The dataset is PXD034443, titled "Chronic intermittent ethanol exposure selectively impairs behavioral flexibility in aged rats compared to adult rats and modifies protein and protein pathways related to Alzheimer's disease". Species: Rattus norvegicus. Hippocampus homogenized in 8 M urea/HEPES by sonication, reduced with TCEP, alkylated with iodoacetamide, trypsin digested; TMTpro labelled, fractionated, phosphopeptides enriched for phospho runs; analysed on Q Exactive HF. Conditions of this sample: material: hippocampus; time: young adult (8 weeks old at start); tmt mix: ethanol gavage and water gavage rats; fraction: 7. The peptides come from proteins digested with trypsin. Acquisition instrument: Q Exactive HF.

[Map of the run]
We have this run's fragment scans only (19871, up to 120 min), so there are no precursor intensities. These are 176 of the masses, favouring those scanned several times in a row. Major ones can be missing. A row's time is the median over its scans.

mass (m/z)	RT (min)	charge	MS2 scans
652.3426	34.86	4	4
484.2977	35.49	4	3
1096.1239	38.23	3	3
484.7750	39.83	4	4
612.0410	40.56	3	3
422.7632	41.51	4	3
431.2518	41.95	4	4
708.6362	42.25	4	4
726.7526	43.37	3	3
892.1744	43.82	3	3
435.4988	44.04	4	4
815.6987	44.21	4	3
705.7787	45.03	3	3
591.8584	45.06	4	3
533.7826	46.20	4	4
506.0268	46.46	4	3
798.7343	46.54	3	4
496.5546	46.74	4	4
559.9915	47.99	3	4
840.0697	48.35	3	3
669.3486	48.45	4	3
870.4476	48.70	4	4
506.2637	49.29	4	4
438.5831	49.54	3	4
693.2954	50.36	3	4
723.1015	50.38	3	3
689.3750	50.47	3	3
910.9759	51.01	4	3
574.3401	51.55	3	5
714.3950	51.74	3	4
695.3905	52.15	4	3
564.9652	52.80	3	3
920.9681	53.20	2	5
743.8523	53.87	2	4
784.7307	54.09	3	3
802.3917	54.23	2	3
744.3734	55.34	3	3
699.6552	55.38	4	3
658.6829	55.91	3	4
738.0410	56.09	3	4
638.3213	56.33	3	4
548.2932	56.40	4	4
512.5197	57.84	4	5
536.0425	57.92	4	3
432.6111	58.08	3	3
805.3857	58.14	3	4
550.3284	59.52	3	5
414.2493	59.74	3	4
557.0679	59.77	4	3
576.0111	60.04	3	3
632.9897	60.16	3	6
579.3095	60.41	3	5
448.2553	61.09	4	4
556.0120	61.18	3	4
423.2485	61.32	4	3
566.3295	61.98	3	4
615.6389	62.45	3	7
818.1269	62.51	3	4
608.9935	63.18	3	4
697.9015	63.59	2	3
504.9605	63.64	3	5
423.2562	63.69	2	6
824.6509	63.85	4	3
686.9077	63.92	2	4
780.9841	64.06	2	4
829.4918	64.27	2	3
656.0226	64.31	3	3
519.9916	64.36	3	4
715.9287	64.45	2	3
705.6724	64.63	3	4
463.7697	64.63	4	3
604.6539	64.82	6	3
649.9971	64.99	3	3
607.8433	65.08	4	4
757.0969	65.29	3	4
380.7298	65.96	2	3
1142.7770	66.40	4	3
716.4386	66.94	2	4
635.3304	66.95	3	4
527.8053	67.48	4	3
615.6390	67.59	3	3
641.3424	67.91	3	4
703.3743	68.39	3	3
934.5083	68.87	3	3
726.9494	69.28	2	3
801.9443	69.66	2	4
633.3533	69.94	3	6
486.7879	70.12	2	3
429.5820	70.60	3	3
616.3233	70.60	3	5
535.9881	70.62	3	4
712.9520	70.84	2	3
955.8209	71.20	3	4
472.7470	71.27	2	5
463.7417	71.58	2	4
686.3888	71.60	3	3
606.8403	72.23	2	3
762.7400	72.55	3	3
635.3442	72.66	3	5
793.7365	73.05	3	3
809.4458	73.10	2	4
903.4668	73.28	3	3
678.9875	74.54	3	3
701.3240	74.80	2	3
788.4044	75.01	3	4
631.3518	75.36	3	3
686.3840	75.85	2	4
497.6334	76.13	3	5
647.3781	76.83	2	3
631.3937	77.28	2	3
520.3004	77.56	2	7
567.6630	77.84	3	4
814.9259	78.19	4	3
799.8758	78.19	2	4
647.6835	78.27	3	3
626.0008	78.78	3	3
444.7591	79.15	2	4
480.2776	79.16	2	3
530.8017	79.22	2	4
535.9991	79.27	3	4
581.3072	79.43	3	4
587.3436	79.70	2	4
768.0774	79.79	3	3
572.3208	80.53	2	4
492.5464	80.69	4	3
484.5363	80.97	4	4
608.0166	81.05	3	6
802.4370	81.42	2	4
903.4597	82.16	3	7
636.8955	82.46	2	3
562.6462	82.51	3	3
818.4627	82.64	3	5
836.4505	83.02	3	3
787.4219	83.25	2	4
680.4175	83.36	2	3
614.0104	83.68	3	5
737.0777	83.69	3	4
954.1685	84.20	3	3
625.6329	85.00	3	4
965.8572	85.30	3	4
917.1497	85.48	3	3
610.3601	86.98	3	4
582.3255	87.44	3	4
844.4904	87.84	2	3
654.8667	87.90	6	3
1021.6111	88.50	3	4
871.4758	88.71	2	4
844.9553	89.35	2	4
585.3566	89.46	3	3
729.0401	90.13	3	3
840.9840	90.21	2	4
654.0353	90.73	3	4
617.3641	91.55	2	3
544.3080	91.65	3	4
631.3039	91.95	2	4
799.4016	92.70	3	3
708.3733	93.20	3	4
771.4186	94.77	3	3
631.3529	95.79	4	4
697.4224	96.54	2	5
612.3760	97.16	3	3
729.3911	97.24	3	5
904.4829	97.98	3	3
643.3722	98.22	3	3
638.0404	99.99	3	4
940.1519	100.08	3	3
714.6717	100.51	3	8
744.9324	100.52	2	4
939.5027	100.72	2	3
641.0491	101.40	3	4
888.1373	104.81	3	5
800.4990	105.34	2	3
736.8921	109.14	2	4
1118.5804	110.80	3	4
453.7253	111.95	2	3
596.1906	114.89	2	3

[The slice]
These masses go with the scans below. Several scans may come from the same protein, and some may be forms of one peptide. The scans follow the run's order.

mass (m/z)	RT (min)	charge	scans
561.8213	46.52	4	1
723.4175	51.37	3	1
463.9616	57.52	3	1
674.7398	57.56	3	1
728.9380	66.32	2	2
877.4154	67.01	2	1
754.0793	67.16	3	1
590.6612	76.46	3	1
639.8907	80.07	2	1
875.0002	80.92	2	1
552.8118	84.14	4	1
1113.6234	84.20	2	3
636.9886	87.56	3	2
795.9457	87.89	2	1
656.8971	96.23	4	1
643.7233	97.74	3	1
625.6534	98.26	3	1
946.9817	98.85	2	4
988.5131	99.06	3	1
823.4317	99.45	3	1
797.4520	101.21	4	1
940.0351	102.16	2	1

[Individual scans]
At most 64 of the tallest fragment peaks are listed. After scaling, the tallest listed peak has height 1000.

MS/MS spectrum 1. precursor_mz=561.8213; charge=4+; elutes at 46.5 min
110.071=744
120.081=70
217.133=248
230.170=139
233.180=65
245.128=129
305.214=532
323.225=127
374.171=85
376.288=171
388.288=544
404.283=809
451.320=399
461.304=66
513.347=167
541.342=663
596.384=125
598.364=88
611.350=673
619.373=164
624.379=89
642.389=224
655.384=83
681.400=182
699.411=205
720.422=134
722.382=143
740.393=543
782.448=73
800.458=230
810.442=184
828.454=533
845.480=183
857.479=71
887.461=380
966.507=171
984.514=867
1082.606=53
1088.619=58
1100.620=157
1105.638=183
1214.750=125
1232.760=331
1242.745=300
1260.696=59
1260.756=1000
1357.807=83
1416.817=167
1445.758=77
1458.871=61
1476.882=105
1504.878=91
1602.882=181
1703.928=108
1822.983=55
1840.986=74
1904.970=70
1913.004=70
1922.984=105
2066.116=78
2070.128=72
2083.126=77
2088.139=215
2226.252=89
Marked peaks:
451.320 → y1 +K(+304.21)
611.350 → y2 +C(+57.02)
740.393 → y3 +E
887.461 → y4 +F
984.514 → y5 +P
1416.817 → y6 +K(+304.21)
1602.882 → y8 +GE
1703.928 → y9 +T
1840.986 → y10 +H
404.283 → b1 +(+304.21)-V
541.342 → b2 +H
642.389 → b3 +T
699.411 → b4 +G
828.454 → b5 +E
1260.756 → b6 +K(+304.21)
1357.807 → b7 +P
1504.878 → b8 +F
722.382 → y3-H2O
966.507 → y5-H2O
1822.983 → y10-H2O
624.379 → b3-H2O
681.400 → b4-H2O
810.442 → b5-H2O
1242.745 → b6-H2O
376.288 → a1
513.347 → a2
800.458 → a5
1232.760 → a6
1476.882 → a8
217.133 → internal PF-CO
245.128 → internal PF
374.171 → internal PFE
619.373 → internal GEK(+304.21)
720.422 → internal TGEK(+304.21)
110.071 → immonium H
120.081 → immonium F
305.214 → cleaved tag
Best match: (+304.21)-VHTGEK(+304.21)PFEC(+57.02)K(+304.21)
Reliability: very high

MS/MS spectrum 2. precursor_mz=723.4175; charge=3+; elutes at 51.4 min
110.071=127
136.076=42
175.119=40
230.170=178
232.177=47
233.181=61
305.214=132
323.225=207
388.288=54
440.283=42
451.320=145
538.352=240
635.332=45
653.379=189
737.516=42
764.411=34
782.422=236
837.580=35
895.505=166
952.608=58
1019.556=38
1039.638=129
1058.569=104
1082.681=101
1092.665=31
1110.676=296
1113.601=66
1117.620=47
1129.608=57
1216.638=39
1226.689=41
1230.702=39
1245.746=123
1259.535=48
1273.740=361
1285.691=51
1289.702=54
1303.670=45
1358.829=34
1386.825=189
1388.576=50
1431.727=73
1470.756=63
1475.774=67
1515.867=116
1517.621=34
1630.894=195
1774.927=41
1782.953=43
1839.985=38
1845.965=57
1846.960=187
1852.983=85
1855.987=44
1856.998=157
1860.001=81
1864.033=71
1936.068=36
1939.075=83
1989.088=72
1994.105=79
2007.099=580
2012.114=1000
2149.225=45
Marked peaks:
451.320 → y1 +K(+304.21)
538.352 → y2 +S
653.379 → y3 +N(+0.98)
782.422 → y4 +E
895.505 → y5 +L
1058.569 → y6 +Y
1129.608 → y7 +A
1216.638 → y8 +S
1303.670 → y9 +S
1431.727 → y11 +GA
737.516 → b1 +(+304.21)-K(+304.21)
952.608 → b4 +GAS
1039.638 → b5 +S
1110.676 → b6 +A
1273.740 → b7 +Y
1386.825 → b8 +L
1515.867 → b9 +E
1630.894 → b10 +N(+0.98)
764.411 → y4-H2O
1092.665 → b6-H2O
837.580 → a3
1082.681 → a6
1245.746 → a7
1358.829 → a8
136.076 → immonium Y
305.214 → cleaved tag
Best match: (+304.21)-K(+304.21)GASSAYLEN(+0.98)SK(+304.21)
Reliability: very high

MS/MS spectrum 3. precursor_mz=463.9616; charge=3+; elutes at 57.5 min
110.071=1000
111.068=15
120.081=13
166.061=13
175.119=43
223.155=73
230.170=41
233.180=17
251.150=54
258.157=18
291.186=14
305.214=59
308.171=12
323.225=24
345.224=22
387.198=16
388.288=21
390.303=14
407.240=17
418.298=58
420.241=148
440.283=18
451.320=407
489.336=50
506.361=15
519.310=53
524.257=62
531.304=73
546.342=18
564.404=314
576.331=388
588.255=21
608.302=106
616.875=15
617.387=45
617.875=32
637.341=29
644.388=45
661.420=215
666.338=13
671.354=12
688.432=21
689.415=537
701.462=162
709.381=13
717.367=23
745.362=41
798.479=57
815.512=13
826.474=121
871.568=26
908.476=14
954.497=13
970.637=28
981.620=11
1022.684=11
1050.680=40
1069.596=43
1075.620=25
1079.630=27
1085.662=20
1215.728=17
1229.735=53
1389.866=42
Marked peaks:
451.320 → y1 +K(+304.21)
564.404 → y2 +I
701.462 → y3 +H
871.568 → y5 +GL
970.637 → y6 +V
420.241 → b1 +(+304.21)-D
519.310 → b2 +V
576.331 → b3 +G
689.415 → b4 +L
826.474 → b5 +H
661.420 → a4
798.479 → a5
1389.866 → precursor
223.155 → internal LH-CO
251.150 → internal LH
308.171 → internal GLH
407.240 → internal VGLH
110.071 → immonium H
305.214 → cleaved tag
Best match: (+304.21)-DVGLHIK(+304.21)
Reliability: very high
Looks chimeric with: (+304.21)-MGDHLWVAR (3+), giving y1 175.119, y3 345.224, y4 531.304, b3 608.302, y5 644.388, b4 745.362

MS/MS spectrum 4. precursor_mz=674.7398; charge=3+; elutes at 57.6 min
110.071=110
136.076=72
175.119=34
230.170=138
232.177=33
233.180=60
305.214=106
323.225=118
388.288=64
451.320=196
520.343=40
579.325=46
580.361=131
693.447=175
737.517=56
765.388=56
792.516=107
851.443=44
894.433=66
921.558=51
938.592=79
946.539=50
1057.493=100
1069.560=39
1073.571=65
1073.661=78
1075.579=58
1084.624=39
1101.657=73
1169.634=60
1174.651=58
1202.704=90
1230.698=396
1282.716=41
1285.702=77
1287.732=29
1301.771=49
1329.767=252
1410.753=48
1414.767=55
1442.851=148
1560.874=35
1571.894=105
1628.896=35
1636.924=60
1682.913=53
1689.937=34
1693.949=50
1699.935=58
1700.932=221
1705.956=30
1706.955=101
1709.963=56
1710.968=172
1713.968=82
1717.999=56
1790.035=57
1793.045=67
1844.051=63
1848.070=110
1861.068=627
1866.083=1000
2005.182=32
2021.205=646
Marked peaks:
451.320 → y1 +K(+304.21)
580.361 → y2 +E
693.447 → y3 +L
792.516 → y4 +V
921.558 → y5 +E
1084.624 → y6 +Y
1285.702 → y8 +SN
737.517 → b1 +(+304.21)-K(+304.21)
938.592 → b3 +SN
1101.657 → b4 +Y
1230.698 → b5 +E
1329.767 → b6 +V
1442.851 → b7 +L
1571.894 → b8 +E
1073.661 → a4
1202.704 → a5
1301.771 → a6
136.076 → immonium Y
305.214 → cleaved tag
Best match: (+304.21)-K(+304.21)SNYEVLEK(+304.21)
Reliability: very high

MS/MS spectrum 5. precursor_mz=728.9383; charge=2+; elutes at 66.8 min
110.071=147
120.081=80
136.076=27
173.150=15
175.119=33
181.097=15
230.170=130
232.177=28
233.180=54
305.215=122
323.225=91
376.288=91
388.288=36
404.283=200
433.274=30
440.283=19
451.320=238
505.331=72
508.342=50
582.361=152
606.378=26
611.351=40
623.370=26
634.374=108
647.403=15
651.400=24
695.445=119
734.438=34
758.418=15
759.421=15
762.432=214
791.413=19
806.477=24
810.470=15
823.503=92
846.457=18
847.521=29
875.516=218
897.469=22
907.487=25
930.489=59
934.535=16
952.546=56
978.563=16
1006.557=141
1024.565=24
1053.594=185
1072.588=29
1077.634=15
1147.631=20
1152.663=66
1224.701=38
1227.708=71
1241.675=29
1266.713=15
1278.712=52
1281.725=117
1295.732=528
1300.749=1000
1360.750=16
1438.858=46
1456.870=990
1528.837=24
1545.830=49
Marked peaks:
451.320 → y1 +K(+304.21)
582.361 → y2 +M
695.445 → y3 +L
823.503 → y4 +Q
952.546 → y5 +E
1053.594 → y6 +T
404.283 → b1 +(+304.21)-V
505.331 → b2 +T
634.374 → b3 +E
762.432 → b4 +Q
875.516 → b5 +L
1006.557 → b6 +M
806.477 → y4-NH3
934.535 → y5-H2O
376.288 → a1
606.378 → a3
734.438 → a4
847.521 → a5
978.563 → a6
1456.870 → precursor
305.215 → cleaved tag
Best match: (+304.21)-VTEQLMK(+304.21)
Reliability: very high

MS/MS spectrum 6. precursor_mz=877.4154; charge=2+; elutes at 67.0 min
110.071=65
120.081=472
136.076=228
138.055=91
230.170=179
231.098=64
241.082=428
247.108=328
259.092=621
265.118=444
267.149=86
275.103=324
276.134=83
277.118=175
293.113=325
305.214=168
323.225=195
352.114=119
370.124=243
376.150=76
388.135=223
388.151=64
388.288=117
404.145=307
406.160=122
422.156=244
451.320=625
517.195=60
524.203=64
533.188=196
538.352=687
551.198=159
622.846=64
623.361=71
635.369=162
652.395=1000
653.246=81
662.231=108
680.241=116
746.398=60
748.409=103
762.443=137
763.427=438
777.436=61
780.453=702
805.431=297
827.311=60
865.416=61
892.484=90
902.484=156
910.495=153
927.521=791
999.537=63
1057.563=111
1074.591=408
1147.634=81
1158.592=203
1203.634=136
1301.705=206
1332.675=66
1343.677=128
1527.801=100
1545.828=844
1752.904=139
Marked peaks:
451.320 → y1 +K(+304.21)
538.352 → y2 +S
652.395 → y3 +N
780.453 → y4 +Q
927.521 → y5 +F
1074.591 → y6 +F
1203.634 → y7 +E
1332.675 → y8 +E
293.113 → b2 +EY
422.156 → b3 +E
551.198 → b4 +E
680.241 → b5 +E
827.311 → b6 +F
635.369 → y3-NH3
762.443 → y4-H2O
763.427 → y4-NH3
910.495 → y5-NH3
1057.563 → y6-NH3
275.103 → b2-H2O
404.145 → b3-H2O
533.188 → b4-H2O
662.231 → b5-H2O
265.118 → a2
231.098 → internal EE-CO
241.082 → internal EE-H2O
259.092 → internal EE
276.134 → internal FQ
277.118 → internal EF
370.124 → internal EEE-H2O
388.135 → internal EEE
388.151 → internal EEF-H2O
406.160 → internal EEF
120.081 → immonium F
136.076 → immonium Y
305.214 → cleaved tag
Best match: EYEEEFFQNSK(+304.21)
Reliability: very high

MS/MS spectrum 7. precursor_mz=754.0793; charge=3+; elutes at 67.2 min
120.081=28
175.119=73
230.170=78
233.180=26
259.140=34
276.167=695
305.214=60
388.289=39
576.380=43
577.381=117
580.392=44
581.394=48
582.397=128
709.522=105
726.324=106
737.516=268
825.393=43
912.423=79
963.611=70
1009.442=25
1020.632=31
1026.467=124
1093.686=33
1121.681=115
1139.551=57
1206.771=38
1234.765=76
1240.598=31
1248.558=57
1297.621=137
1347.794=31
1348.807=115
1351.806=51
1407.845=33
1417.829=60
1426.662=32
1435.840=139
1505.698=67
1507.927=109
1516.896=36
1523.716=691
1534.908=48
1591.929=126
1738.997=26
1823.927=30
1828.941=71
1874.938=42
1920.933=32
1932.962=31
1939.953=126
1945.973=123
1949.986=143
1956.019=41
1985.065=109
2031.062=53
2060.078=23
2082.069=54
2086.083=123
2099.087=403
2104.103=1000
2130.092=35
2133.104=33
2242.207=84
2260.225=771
Marked peaks:
175.119 → y1 +R
276.167 → y2 +T
726.324 → y6
825.393 → y7 +V
912.423 → y8 +S
1026.467 → y9 +N
1139.551 → y10 +I
1240.598 → y11 +T
1297.621 → y12 +G
1426.662 → y13 +E
1523.716 → y14 +P
737.516 → b1 +(+304.21)-K(+304.21)
963.611 → b3 +PE
1020.632 → b4 +G
1121.681 → b5 +T
1234.765 → b6 +I
1348.807 → b7 +N
1435.840 → b8 +S
1534.908 → b9 +V
1591.929 → b10 +G
1738.997 → b11 +F
1985.065 → b13 +MD
259.140 → y2-NH3
1009.442 → y9-NH3
1505.698 → y14-H2O
1417.829 → b8-H2O
1516.896 → b9-H2O
709.522 → a1
1093.686 → a5
1206.771 → a6
1407.845 → a8
2260.225 → precursor
120.081 → immonium F
305.214 → cleaved tag
Best match: (+304.21)-K(+304.21)PEGTINSVGFMDTR
Reliability: very high

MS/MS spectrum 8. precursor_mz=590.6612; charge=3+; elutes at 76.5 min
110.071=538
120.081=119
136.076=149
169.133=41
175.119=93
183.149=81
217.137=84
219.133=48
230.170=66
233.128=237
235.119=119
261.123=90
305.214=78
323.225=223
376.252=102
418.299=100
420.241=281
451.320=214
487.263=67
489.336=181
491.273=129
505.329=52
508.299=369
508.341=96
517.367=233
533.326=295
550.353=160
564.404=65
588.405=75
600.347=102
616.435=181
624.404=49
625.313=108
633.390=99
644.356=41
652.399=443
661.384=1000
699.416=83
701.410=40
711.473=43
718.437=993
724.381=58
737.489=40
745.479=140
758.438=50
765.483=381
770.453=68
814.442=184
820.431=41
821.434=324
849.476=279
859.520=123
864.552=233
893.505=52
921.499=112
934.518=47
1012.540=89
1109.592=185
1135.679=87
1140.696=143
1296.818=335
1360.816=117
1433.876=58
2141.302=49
Marked peaks:
175.119 → y1 +R
508.299 → y4 +PHV
718.437 → y6 +PI
849.476 → y7 +M
1012.540 → y8 +Y
1109.592 → y9 +P
420.241 → b1 +(+304.21)-D
533.326 → b2 +L
661.384 → b3 +Q
758.438 → b4 +P
921.499 → b5 +Y
491.273 → y4-NH3
701.410 → y6-NH3
644.356 → b3-NH3
505.329 → a2
633.390 → a3
893.505 → a5
233.128 → internal PY-CO
235.119 → internal PH
261.123 → internal PY
110.071 → immonium H
136.076 → immonium Y
305.214 → cleaved tag
Best match: (+304.21)-DLQPYMPIPHVR
Reliability: very high

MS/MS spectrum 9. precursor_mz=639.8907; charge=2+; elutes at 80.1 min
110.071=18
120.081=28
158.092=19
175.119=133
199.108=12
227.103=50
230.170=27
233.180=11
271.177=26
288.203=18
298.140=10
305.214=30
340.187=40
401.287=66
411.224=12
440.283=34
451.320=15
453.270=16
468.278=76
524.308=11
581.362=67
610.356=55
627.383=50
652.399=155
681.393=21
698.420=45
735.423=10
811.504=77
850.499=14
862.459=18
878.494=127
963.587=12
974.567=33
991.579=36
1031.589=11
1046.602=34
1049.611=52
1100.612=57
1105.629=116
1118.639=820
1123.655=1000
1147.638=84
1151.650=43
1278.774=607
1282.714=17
Marked peaks:
175.119 → y1 +R
288.203 → y2 +L
401.287 → y3 +I
627.383 → y5 +PE
698.420 → y6 +A
811.504 → y7 +I
468.278 → b1 +(+304.21)-Y
581.362 → b2 +I
652.399 → b3 +A
878.494 → b5 +PE
991.579 → b6 +I
158.092 → y1-NH3
271.177 → y2-NH3
610.356 → y5-NH3
681.393 → y6-NH3
440.283 → a1
850.499 → a5
963.587 → a6
1278.774 → precursor
298.140 → internal APE
340.187 → internal PEI
411.224 → internal IAPE
453.270 → internal PEIL
305.214 → cleaved tag
Best match: (+304.21)-YIAPEILR
Reliability: very high

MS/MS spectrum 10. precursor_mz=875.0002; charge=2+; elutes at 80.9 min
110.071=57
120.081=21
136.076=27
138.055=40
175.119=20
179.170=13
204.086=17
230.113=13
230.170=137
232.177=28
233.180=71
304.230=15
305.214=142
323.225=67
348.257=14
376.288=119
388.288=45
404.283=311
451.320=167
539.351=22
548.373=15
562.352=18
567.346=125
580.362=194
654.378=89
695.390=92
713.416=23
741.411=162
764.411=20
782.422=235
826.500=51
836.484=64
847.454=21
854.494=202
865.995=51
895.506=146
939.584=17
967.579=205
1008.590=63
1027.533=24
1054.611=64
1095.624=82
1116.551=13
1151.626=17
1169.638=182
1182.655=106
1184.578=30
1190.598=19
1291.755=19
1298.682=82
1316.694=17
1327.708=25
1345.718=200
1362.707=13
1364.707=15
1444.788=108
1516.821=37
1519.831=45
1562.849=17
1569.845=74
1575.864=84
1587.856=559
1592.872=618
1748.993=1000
Marked peaks:
451.320 → y1 +K(+304.21)
580.362 → y2 +E
695.390 → y3 +D
782.422 → y4 +S
895.506 → y5 +L
1008.590 → y6 +L
1095.624 → y7 +S
1182.655 → y8 +S
1345.718 → y9 +Y
404.283 → b1 +(+304.21)-V
567.346 → b2 +Y
654.378 → b3 +S
741.411 → b4 +S
854.494 → b5 +L
967.579 → b6 +L
1054.611 → b7 +S
1169.638 → b8 +D
1298.682 → b9 +E
562.352 → y2-H2O
764.411 → y4-H2O
1327.708 → y9-H2O
836.484 → b5-H2O
1151.626 → b8-H2O
376.288 → a1
539.351 → a2
713.416 → a4
826.500 → a5
939.584 → a6
865.995 → precursor-H2O++
1748.993 → precursor
136.076 → immonium Y
305.214 → cleaved tag
Best match: (+304.21)-VYSSLLSDEK(+304.21)
Reliability: very high

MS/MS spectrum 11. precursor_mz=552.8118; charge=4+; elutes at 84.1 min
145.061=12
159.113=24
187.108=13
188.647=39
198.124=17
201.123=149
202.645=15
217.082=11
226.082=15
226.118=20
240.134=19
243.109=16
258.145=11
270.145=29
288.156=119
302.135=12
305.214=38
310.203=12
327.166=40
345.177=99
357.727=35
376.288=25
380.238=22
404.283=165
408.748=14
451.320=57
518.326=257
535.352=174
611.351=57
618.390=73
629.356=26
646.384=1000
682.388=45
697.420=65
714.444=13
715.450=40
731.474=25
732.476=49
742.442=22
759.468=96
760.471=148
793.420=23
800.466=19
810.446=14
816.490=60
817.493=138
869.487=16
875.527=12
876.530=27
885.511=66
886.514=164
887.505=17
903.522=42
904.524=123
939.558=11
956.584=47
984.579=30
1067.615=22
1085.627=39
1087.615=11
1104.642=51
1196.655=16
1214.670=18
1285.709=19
Marked peaks:
451.320 → y1 +K(+304.21)
611.351 → y2 +C(+57.02)
682.388 → y3 +A
810.446 → y4 +Q
404.283 → b1 +(+304.21)-V
518.326 → b2 +N
646.384 → b3 +Q
759.468 → b4 +I
816.490 → b5 +G
903.522 → b6 +S
1085.627 → b8 +VT(-18.01)
1214.670 → b9 +E
1285.709 → b10 +A
793.420 → y4-NH3
629.356 → b3-NH3
742.442 → b4-NH3
885.511 → b6-H2O
984.579 → b7-H2O
1067.615 → b8-H2O
1196.655 → b9-H2O
376.288 → a1
618.390 → a3
731.474 → a4
875.527 → a6
145.061 → internal GS
159.113 → internal SV-CO
187.108 → internal SV
240.134 → internal IGS-H2O
243.109 → internal NQ
258.145 → internal IGS
270.145 → internal SVT(-18.01)
327.166 → internal GSVT(-18.01)
305.214 → cleaved tag
Best match: (+304.21)-VNQIGSVT(-18.01)EAIQAC(+57.02)K(+304.21)
Reliability: moderate
Lower-ranked matches: (+304.21)-VNQIGSVTE(-18.01)AIQAC(+57.02)K(+304.21) [very low]; (+304.21)-VNQIGS(-18.01)VTEAIQAC(+57.02)K(+304.21) [very low]
Positional isomers that this scan does not fully resolve.

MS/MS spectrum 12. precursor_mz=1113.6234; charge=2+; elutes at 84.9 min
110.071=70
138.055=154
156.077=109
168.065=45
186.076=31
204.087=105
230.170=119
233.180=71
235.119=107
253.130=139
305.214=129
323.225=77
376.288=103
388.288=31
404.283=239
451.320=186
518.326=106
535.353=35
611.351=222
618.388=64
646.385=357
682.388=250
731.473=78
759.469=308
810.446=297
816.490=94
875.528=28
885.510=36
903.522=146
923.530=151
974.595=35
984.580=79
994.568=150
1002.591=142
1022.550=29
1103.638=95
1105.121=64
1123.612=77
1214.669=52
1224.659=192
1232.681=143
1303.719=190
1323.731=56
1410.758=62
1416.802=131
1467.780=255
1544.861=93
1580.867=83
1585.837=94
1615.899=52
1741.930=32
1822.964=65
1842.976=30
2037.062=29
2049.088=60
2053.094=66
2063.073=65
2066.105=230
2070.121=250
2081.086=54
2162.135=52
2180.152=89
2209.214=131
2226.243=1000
Marked peaks:
451.320 → y1 +K(+304.21)
611.351 → y2 +C(+57.02)
682.388 → y3 +A
810.446 → y4 +Q
923.530 → y5 +I
994.568 → y6 +A
1123.612 → y7 +E
1224.659 → y8 +T
1323.731 → y9 +V
1410.758 → y10 +S
1467.780 → y11 +G
1580.867 → y12 +I
1822.964 → y14 +NQ
404.283 → b1 +(+304.21)-V
518.326 → b2 +N
646.385 → b3 +Q
759.469 → b4 +I
816.490 → b5 +G
903.522 → b6 +S
1002.591 → b7 +V
1103.638 → b8 +T
1232.681 → b9 +E
1303.719 → b10 +A
1416.802 → b11 +I
1544.861 → b12 +Q
1615.899 → b13 +A
885.510 → b6-H2O
984.580 → b7-H2O
1214.669 → b9-H2O
376.288 → a1
618.388 → a3
731.473 → a4
875.528 → a6
974.595 → a7
1105.121 → precursor-NH3++
2226.243 → precursor
305.214 → cleaved tag
Best match: (+304.21)-VNQIGSVTEAIQAC(+57.02)K(+304.21)
Reliability: very high

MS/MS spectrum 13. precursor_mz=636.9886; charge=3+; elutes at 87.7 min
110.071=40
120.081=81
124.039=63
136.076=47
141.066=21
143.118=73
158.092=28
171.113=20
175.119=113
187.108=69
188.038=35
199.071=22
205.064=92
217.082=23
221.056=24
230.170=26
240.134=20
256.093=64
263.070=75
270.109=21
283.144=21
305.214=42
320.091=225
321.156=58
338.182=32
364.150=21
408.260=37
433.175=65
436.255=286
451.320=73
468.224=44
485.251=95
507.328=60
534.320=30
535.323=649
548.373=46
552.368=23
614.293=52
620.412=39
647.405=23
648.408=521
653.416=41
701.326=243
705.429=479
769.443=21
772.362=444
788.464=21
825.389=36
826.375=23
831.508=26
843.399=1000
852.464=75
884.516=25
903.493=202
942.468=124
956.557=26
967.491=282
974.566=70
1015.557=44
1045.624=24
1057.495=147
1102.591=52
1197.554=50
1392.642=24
Marked peaks:
175.119 → y1 +R
338.182 → y2 +Y
485.251 → y3 +F
614.293 → y4 +E
701.326 → y5 +S
772.362 → y6 +A
843.399 → y7 +A
942.468 → y8 +V
1057.495 → y9 +D
436.255 → b1 +(+304.21)-M
535.323 → b2 +V
648.408 → b3 +I
705.429 → b4 +G
852.464 → b5 +M(+15.99)
967.491 → b6 +D
158.092 → y1-NH3
321.156 → y2-NH3
468.224 → y3-NH3
825.389 → y7-H2O
826.375 → y7-NH3
1197.554 → y11-CH4SO
788.464 → b5-CH4SO
903.493 → b6-CH4SO
408.260 → a1
507.328 → a2
620.412 → a3
143.118 → internal IG-CO
171.113 → internal IG
199.071 → internal SE-H2O
205.064 → internal GM(+15.99)
217.082 → internal SE
263.070 → internal M(+15.99)D
320.091 → internal GM(+15.99)D
364.150 → internal SEF
433.175 → internal IGM(+15.99)D
120.081 → immonium F
136.076 → immonium Y
305.214 → cleaved tag
Best match: (+304.21)-MVIGM(+15.99)DVAASEFYR
Reliability: very high

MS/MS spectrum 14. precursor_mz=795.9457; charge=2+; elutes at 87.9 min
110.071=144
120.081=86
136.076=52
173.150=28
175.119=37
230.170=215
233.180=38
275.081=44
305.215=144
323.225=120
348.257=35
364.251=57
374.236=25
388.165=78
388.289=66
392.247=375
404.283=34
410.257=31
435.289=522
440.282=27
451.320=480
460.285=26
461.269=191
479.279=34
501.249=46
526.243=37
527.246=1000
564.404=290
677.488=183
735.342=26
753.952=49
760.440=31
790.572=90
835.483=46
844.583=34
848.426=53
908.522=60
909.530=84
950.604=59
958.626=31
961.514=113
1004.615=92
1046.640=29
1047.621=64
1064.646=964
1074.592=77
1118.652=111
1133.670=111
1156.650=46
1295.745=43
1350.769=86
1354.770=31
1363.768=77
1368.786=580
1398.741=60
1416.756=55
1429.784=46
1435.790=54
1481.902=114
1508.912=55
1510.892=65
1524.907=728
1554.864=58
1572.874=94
Marked peaks:
451.320 → y1 +K(+304.21)
564.404 → y2 +L
677.488 → y3 +L
790.572 → y4 +L
950.604 → y5 +C(+57.02)
1064.646 → y6 +N
527.246 → b2 +(+304.21)-AC(+47.98)
1047.621 → y6-NH3
348.257 → a1
388.165 → internal NC(+57.02)L
501.249 → internal NC(+57.02)LL
305.215 → cleaved tag
Best match: (+304.21)-AC(+47.98)NC(+57.02)LLLK(+304.21)
Reliability: high

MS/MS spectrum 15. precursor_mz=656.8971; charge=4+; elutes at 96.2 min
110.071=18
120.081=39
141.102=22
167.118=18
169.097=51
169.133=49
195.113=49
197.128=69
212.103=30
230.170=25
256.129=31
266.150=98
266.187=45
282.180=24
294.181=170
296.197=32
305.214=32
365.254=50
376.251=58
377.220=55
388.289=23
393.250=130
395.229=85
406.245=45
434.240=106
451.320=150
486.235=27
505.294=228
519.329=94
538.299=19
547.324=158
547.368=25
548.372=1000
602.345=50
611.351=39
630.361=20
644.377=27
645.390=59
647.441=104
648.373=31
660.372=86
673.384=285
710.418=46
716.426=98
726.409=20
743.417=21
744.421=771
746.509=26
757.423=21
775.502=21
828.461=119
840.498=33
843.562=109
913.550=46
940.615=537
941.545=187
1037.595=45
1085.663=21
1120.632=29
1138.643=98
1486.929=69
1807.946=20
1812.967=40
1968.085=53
Marked peaks:
451.320 → y1 +K(+304.21)
548.372 → y2 +P
647.441 → y3 +V
746.509 → y4 +V
843.562 → y5 +P
940.615 → y6 +P
1486.929 → y12
376.251 → b1 +(+304.21)-A
505.294 → b2 +E
602.345 → b3 +P
673.384 → b4 +A
744.421 → b5 +A
1037.595 → b8 +PPV
1138.643 → b9 +T
726.409 → b5-H2O
1120.632 → b9-H2O
645.390 → a4
716.426 → a5
141.102 → internal PA-CO
167.118 → internal PP-CO
169.097 → internal PA
169.133 → internal PV-CO
195.113 → internal PP
197.128 → internal PV
266.150 → internal APP
282.180 → internal PAL
294.181 → internal PPV
296.197 → internal PVV
393.250 → internal PPVV
395.229 → internal PPVT
434.240 → internal PAAPP
547.324 → internal PPAPAL
305.214 → cleaved tag
Best match: (+304.21)-AEPAAPPVTPPAPALPPVVPK(+304.21)
Reliability: very high

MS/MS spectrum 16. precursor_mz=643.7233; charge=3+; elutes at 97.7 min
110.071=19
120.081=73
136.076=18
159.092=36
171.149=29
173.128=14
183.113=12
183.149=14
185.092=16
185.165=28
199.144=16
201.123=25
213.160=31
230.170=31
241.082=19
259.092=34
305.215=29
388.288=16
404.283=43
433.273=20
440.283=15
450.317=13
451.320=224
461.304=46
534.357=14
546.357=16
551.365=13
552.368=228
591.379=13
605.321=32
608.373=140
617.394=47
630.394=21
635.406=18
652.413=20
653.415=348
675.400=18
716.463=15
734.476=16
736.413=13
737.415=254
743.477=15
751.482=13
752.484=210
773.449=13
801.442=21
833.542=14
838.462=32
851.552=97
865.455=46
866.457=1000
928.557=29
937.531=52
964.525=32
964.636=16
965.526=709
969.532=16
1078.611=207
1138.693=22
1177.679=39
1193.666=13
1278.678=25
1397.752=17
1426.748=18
Marked peaks:
451.320 → y1 +K(+304.21)
552.368 → y2 +T
653.415 → y3 +T
752.484 → y4 +V
851.552 → y5 +V
964.636 → y6 +I
404.283 → b1 +(+304.21)-V
461.304 → b2 +G
608.373 → b3 +F
737.415 → b4 +E
866.457 → b5 +E
965.526 → b6 +V
1078.611 → b7 +I
1177.679 → b8 +V
534.357 → y2-H2O
635.406 → y3-H2O
734.476 → y4-H2O
833.542 → y5-H2O
838.462 → a5
937.531 → a6
171.149 → internal VV-CO
173.128 → internal VT-CO
183.113 → internal VT-H2O
185.165 → internal VI-CO
199.144 → internal VV
201.123 → internal VT
213.160 → internal VI
241.082 → internal EE-H2O
259.092 → internal EE
120.081 → immonium F
305.215 → cleaved tag
Best match: (+304.21)-VGFEEVIVVTTK(+304.21)
Reliability: very high

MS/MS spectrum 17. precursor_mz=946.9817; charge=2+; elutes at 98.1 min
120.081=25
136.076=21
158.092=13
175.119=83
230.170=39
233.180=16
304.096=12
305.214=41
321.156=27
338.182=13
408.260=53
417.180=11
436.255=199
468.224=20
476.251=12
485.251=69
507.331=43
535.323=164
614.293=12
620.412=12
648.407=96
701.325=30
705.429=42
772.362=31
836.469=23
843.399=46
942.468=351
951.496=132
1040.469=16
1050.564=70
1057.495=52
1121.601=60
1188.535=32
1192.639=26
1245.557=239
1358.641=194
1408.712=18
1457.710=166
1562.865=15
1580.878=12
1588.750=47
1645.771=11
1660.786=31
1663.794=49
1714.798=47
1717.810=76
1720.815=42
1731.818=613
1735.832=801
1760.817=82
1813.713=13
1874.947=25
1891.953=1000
Compared with scan 13, the neutral mass is about 16.00 Da lighter. The peaks in common include scan 13's y2, y3, y4, y5, y6, y7, y8 and y9. Shifted by that mass: scan 13's b5 to 836.469, b6 to 951.496.
Marked peaks:
175.119 → y1 +R
338.182 → y2 +Y
485.251 → y3 +F
614.293 → y4 +E
701.325 → y5 +S
772.362 → y6 +A
843.399 → y7 +A
942.468 → y8 +V
1057.495 → y9 +D
1188.535 → y10 +M
1245.557 → y11 +G
1358.641 → y12 +I
1457.710 → y13 +V
436.255 → b1 +(+304.21)-M
535.323 → b2 +V
648.407 → b3 +I
705.429 → b4 +G
836.469 → b5 +M
951.496 → b6 +D
1050.564 → b7 +V
1121.601 → b8 +A
1192.639 → b9 +A
1408.712 → b11 +SE
158.092 → y1-NH3
321.156 → y2-NH3
468.224 → y3-NH3
1040.469 → y9-NH3
408.260 → a1
507.331 → a2
620.412 → a3
304.096 → internal GMD
417.180 → internal IGMD
120.081 → immonium F
136.076 → immonium Y
305.214 → cleaved tag
Best match: (+304.21)-MVIGMDVAASEFYR
Reliability: very high

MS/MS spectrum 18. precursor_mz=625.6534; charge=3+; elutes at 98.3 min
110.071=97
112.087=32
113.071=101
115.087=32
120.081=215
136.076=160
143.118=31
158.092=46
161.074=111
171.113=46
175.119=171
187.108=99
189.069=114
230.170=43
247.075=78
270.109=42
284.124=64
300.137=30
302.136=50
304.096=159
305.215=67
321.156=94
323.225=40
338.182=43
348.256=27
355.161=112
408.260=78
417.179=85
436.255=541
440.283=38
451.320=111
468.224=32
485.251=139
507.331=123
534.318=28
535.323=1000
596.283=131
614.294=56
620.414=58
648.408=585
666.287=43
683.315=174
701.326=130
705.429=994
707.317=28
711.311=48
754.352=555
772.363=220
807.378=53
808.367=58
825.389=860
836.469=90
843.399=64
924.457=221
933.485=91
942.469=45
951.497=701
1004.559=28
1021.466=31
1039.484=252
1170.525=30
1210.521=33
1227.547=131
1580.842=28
Marked peaks: none made
Best match: unidentified

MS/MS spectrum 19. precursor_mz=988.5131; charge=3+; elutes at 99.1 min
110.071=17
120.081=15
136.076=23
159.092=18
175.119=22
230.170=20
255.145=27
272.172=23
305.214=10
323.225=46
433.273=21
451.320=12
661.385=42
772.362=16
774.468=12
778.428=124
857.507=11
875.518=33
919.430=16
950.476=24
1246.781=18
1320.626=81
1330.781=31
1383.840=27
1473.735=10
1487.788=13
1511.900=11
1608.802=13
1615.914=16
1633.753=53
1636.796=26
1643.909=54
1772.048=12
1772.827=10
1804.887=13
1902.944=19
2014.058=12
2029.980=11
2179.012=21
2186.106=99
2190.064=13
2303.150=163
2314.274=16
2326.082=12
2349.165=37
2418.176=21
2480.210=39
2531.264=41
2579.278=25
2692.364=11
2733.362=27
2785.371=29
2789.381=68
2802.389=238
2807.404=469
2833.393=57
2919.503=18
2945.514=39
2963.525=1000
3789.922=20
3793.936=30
Marked peaks:
175.119 → y1 +R
272.172 → y2 +P
778.428 → y6
950.476 → y8 +GD
1320.626 → y12
1633.753 → y15 +PSE
1902.944 → y17 +LR
2190.064 → y19 +TW
2303.150 → y20 +L
2418.176 → y21 +D
2531.264 → y22 +L
433.273 → b1 +(+304.21)-Q
661.385 → b3 +LD
774.468 → b4 +L
875.518 → b5 +T
1330.781 → b8 +WLR
1643.909 → b11 +PSE
2014.058 → b15
2186.106 → b17 +GD
2349.165 → b18 +Y
2480.210 → b19 +M
2579.278 → b20 +V
2692.364 → b21 +L
255.145 → y2-NH3
1772.827 → y16-NH3
857.507 → b5-H2O
1615.914 → a11
2963.525 → precursor
136.076 → immonium Y
159.092 → immonium W
305.214 → cleaved tag
Best match: (+304.21)-QLDLTWLRPSEPGSEGDYMVLPR
Reliability: very high

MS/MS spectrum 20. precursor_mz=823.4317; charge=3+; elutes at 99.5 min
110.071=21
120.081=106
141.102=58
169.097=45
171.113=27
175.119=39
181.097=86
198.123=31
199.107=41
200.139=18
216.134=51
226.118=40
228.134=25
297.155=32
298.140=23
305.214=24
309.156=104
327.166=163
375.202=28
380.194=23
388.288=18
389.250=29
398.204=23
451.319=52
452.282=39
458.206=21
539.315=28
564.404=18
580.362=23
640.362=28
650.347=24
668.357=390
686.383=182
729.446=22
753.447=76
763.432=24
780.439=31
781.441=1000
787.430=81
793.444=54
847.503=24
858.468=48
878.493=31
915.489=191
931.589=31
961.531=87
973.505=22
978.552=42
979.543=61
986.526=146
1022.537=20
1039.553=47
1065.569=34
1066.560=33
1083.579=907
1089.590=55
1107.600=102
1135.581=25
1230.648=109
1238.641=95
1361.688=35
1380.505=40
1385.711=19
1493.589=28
Marked peaks:
175.119 → y1 +R
389.250 → y3 +IT
686.383 → y6 +PAE
787.430 → y7 +T
858.468 → y8 +A
915.489 → y9 +G
986.526 → y10 +A
1083.579 → y11 +P
1230.648 → y12 +F
1361.688 → y13 +M
452.282 → b1 +(+304.21)-F
539.315 → b2 +S
668.357 → b3 +E
781.441 → b4 +L
878.493 → b5 +P
979.543 → b6 +T
1107.600 → b7 +Q
1238.641 → b8 +M
1385.711 → b9 +F
1065.569 → y11-H2O
1066.560 → y11-NH3
650.347 → b3-H2O
763.432 → b4-H2O
961.531 → b6-H2O
1089.590 → b7-H2O
640.362 → a3
753.447 → a4
141.102 → internal PA-CO
169.097 → internal PA
171.113 → internal PT-CO
181.097 → internal PT-H2O
199.107 → internal PT
226.118 → internal PAG
297.155 → internal PAGA
298.140 → internal PAE
309.156 → internal PTQ-H2O
327.166 → internal PTQ
398.204 → internal PAGAT
458.206 → internal PTQM
120.081 → immonium F
305.214 → cleaved tag
Best match: (+304.21)-FSELPTQMFPAGATPAEITR
Reliability: very high

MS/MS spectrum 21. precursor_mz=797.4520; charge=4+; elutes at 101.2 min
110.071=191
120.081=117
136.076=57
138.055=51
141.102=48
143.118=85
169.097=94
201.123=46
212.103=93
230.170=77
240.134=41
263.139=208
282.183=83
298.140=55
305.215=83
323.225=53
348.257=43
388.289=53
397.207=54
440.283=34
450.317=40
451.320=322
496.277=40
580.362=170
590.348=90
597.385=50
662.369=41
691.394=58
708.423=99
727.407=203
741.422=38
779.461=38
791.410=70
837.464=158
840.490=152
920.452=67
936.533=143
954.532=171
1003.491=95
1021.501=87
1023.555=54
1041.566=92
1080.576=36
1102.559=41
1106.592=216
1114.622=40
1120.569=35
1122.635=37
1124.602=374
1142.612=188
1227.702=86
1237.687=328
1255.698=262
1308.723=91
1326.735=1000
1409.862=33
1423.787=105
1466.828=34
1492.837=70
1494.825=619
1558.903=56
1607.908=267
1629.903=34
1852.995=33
Marked peaks:
451.320 → y1 +K(+304.21)
580.362 → y2 +E
708.423 → y3 +Q
837.464 → y4 +E
936.533 → y5 +V
1122.635 → y7 +SV
590.348 → b3 +(+304.21)-AVD
727.407 → b4 +H
840.490 → b5 +I
954.532 → b6 +N
1041.566 → b7 +S
1142.612 → b8 +T
1255.698 → b9 +I
1326.735 → b10 +A
1423.787 → b11 +P
1494.825 → b12 +A
1607.908 → b13 +L
691.394 → y3-NH3
1023.555 → b7-H2O
1124.602 → b8-H2O
1237.687 → b9-H2O
1308.723 → b10-H2O
348.257 → a1
1114.622 → a8
1227.702 → a9
1466.828 → a12
141.102 → internal AP-CO
169.097 → internal AP
201.123 → internal IS
240.134 → internal APA
282.183 → internal IAP
110.071 → immonium H
305.215 → cleaved tag
Best match: (+304.21)-AVDHINSTIAPALISSGLSVVEQEK(+304.21)
Reliability: very high

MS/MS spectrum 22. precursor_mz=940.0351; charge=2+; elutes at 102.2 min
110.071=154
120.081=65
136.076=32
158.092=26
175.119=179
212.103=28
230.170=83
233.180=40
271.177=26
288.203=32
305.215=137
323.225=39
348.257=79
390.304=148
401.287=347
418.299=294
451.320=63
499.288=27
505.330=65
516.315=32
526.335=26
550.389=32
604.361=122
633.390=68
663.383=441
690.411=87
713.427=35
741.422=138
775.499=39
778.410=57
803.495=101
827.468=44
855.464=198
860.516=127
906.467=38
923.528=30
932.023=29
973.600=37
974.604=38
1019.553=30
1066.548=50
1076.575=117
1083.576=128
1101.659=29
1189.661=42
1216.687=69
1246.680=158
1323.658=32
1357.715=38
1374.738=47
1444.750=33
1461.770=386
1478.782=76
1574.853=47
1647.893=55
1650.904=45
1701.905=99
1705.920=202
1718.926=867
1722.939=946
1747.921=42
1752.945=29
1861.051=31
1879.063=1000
Marked peaks:
175.119 → y1 +R
288.203 → y2 +I
401.287 → y3 +L
516.315 → y4 +D
663.383 → y5 +F
778.410 → y6 +D
906.467 → y7 +Q
1019.553 → y8 +L
1076.575 → y9 +G
1189.661 → y10 +L
1246.680 → y11 +G
1374.738 → y12 +Q
1461.770 → y13 +S
418.299 → b1 +(+304.21)-I
505.330 → b2 +S
633.390 → b3 +Q
690.411 → b4 +G
803.495 → b5 +L
860.516 → b6 +G
973.600 → b7 +L
1101.659 → b8 +Q
1216.687 → b9 +D
1478.782 → b11 +FD
158.092 → y1-NH3
271.177 → y2-NH3
499.288 → y4-NH3
1357.715 → y12-NH3
1444.750 → y13-NH3
1574.853 → b12-NH3
390.304 → a1
775.499 → a5
1879.063 → precursor
120.081 → immonium F
305.215 → cleaved tag
974.604 → b7 13C
Best match: (+304.21)-ISQGLGLQDFDLIR
Reliability: very high

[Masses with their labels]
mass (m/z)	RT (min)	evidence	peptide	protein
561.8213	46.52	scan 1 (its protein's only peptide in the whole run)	(+304.21)-VHTGEK(+304.21)PFEC(+57.02)K(+304.21)	Zbtb16 (rests on one peptide)
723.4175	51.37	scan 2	(+304.21)-K(+304.21)GASSAYLEN(+0.98)SK(+304.21)	Ube3a
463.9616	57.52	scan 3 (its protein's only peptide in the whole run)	(+304.21)-DVGLHIK(+304.21)	Prp4k (rests on one peptide)
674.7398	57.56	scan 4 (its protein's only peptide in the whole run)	(+304.21)-K(+304.21)SNYEVLEK(+304.21)	Ptk2 (rests on one peptide)
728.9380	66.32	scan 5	(+304.21)-VTEQLMK(+304.21)	Sipa1l1
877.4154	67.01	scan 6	EYEEEFFQNSK(+304.21)	Opa1
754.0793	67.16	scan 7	(+304.21)-K(+304.21)PEGTINSVGFMDTR	Sipa1l1
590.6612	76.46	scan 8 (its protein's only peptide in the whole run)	(+304.21)-DLQPYMPIPHVR	Lemd3 (rests on one peptide)
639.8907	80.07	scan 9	(+304.21)-YIAPEILR	Prkcz (or a close relative)
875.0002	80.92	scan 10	(+304.21)-VYSSLLSDEK(+304.21)	Ube3a
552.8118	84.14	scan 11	(+304.21)-VNQIGSVT(-18.01)EAIQAC(+57.02)K(+304.21) (site uncertain)	Eno2
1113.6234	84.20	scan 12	(+304.21)-VNQIGSVTEAIQAC(+57.02)K(+304.21)	Eno2
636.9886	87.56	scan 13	(+304.21)-MVIGM(+15.99)DVAASEFYR	Eno2
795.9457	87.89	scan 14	(+304.21)-AC(+47.98)NC(+57.02)LLLK(+304.21)	Eno2 (or a close relative)
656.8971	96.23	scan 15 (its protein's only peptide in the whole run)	(+304.21)-AEPAAPPVTPPAPALPPVVPK(+304.21)	Prrc2a (rests on one peptide)
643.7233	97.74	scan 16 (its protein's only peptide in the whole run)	(+304.21)-VGFEEVIVVTTK(+304.21)	Eif2b3 (rests on one peptide)
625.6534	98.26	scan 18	unknown	-
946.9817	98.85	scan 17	(+304.21)-MVIGMDVAASEFYR	Eno2
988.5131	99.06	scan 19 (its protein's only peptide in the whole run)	(+304.21)-QLDLTWLRPSEPGSEGDYMVLPR	Adgrb2 (rests on one peptide)
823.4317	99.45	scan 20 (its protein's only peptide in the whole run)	(+304.21)-FSELPTQMFPAGATPAEITR	Aar2 (rests on one peptide)
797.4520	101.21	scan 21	(+304.21)-AVDHINSTIAPALISSGLSVVEQEK(+304.21)	Eno2
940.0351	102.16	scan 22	(+304.21)-ISQGLGLQDFDLIR	Prkcz

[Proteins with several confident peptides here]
- Scans 2 and 10: 2 peptides of Ubiquitin-protein ligase E3A (Ube3a, A0ABK0L068). These scans cover residues 88-99 and 235-244 of its 868 residues.
- Scans 5 and 7: 2 peptides of Signal-induced proliferation-associated 1-like protein 1 (Sipa1l1, O35412). These scans cover residues 595-601 and 1507-1521 of its 1822 residues.
- Scans 9 and 22: 2 peptides of Protein kinase C zeta type (Prkcz, P09217). These scans cover residues 243-256 and 417-424 of its 592 residues. 1 of the peptides could also come from a close relative.
- Scans 11, 12, 13, 14, 17 and 21: 4 peptides of Gamma-enolase (Eno2, P07323). These scans cover residues 65-89, 240-253 and 336-358 of its 434 residues. 1 of the peptides could also come from a close relative.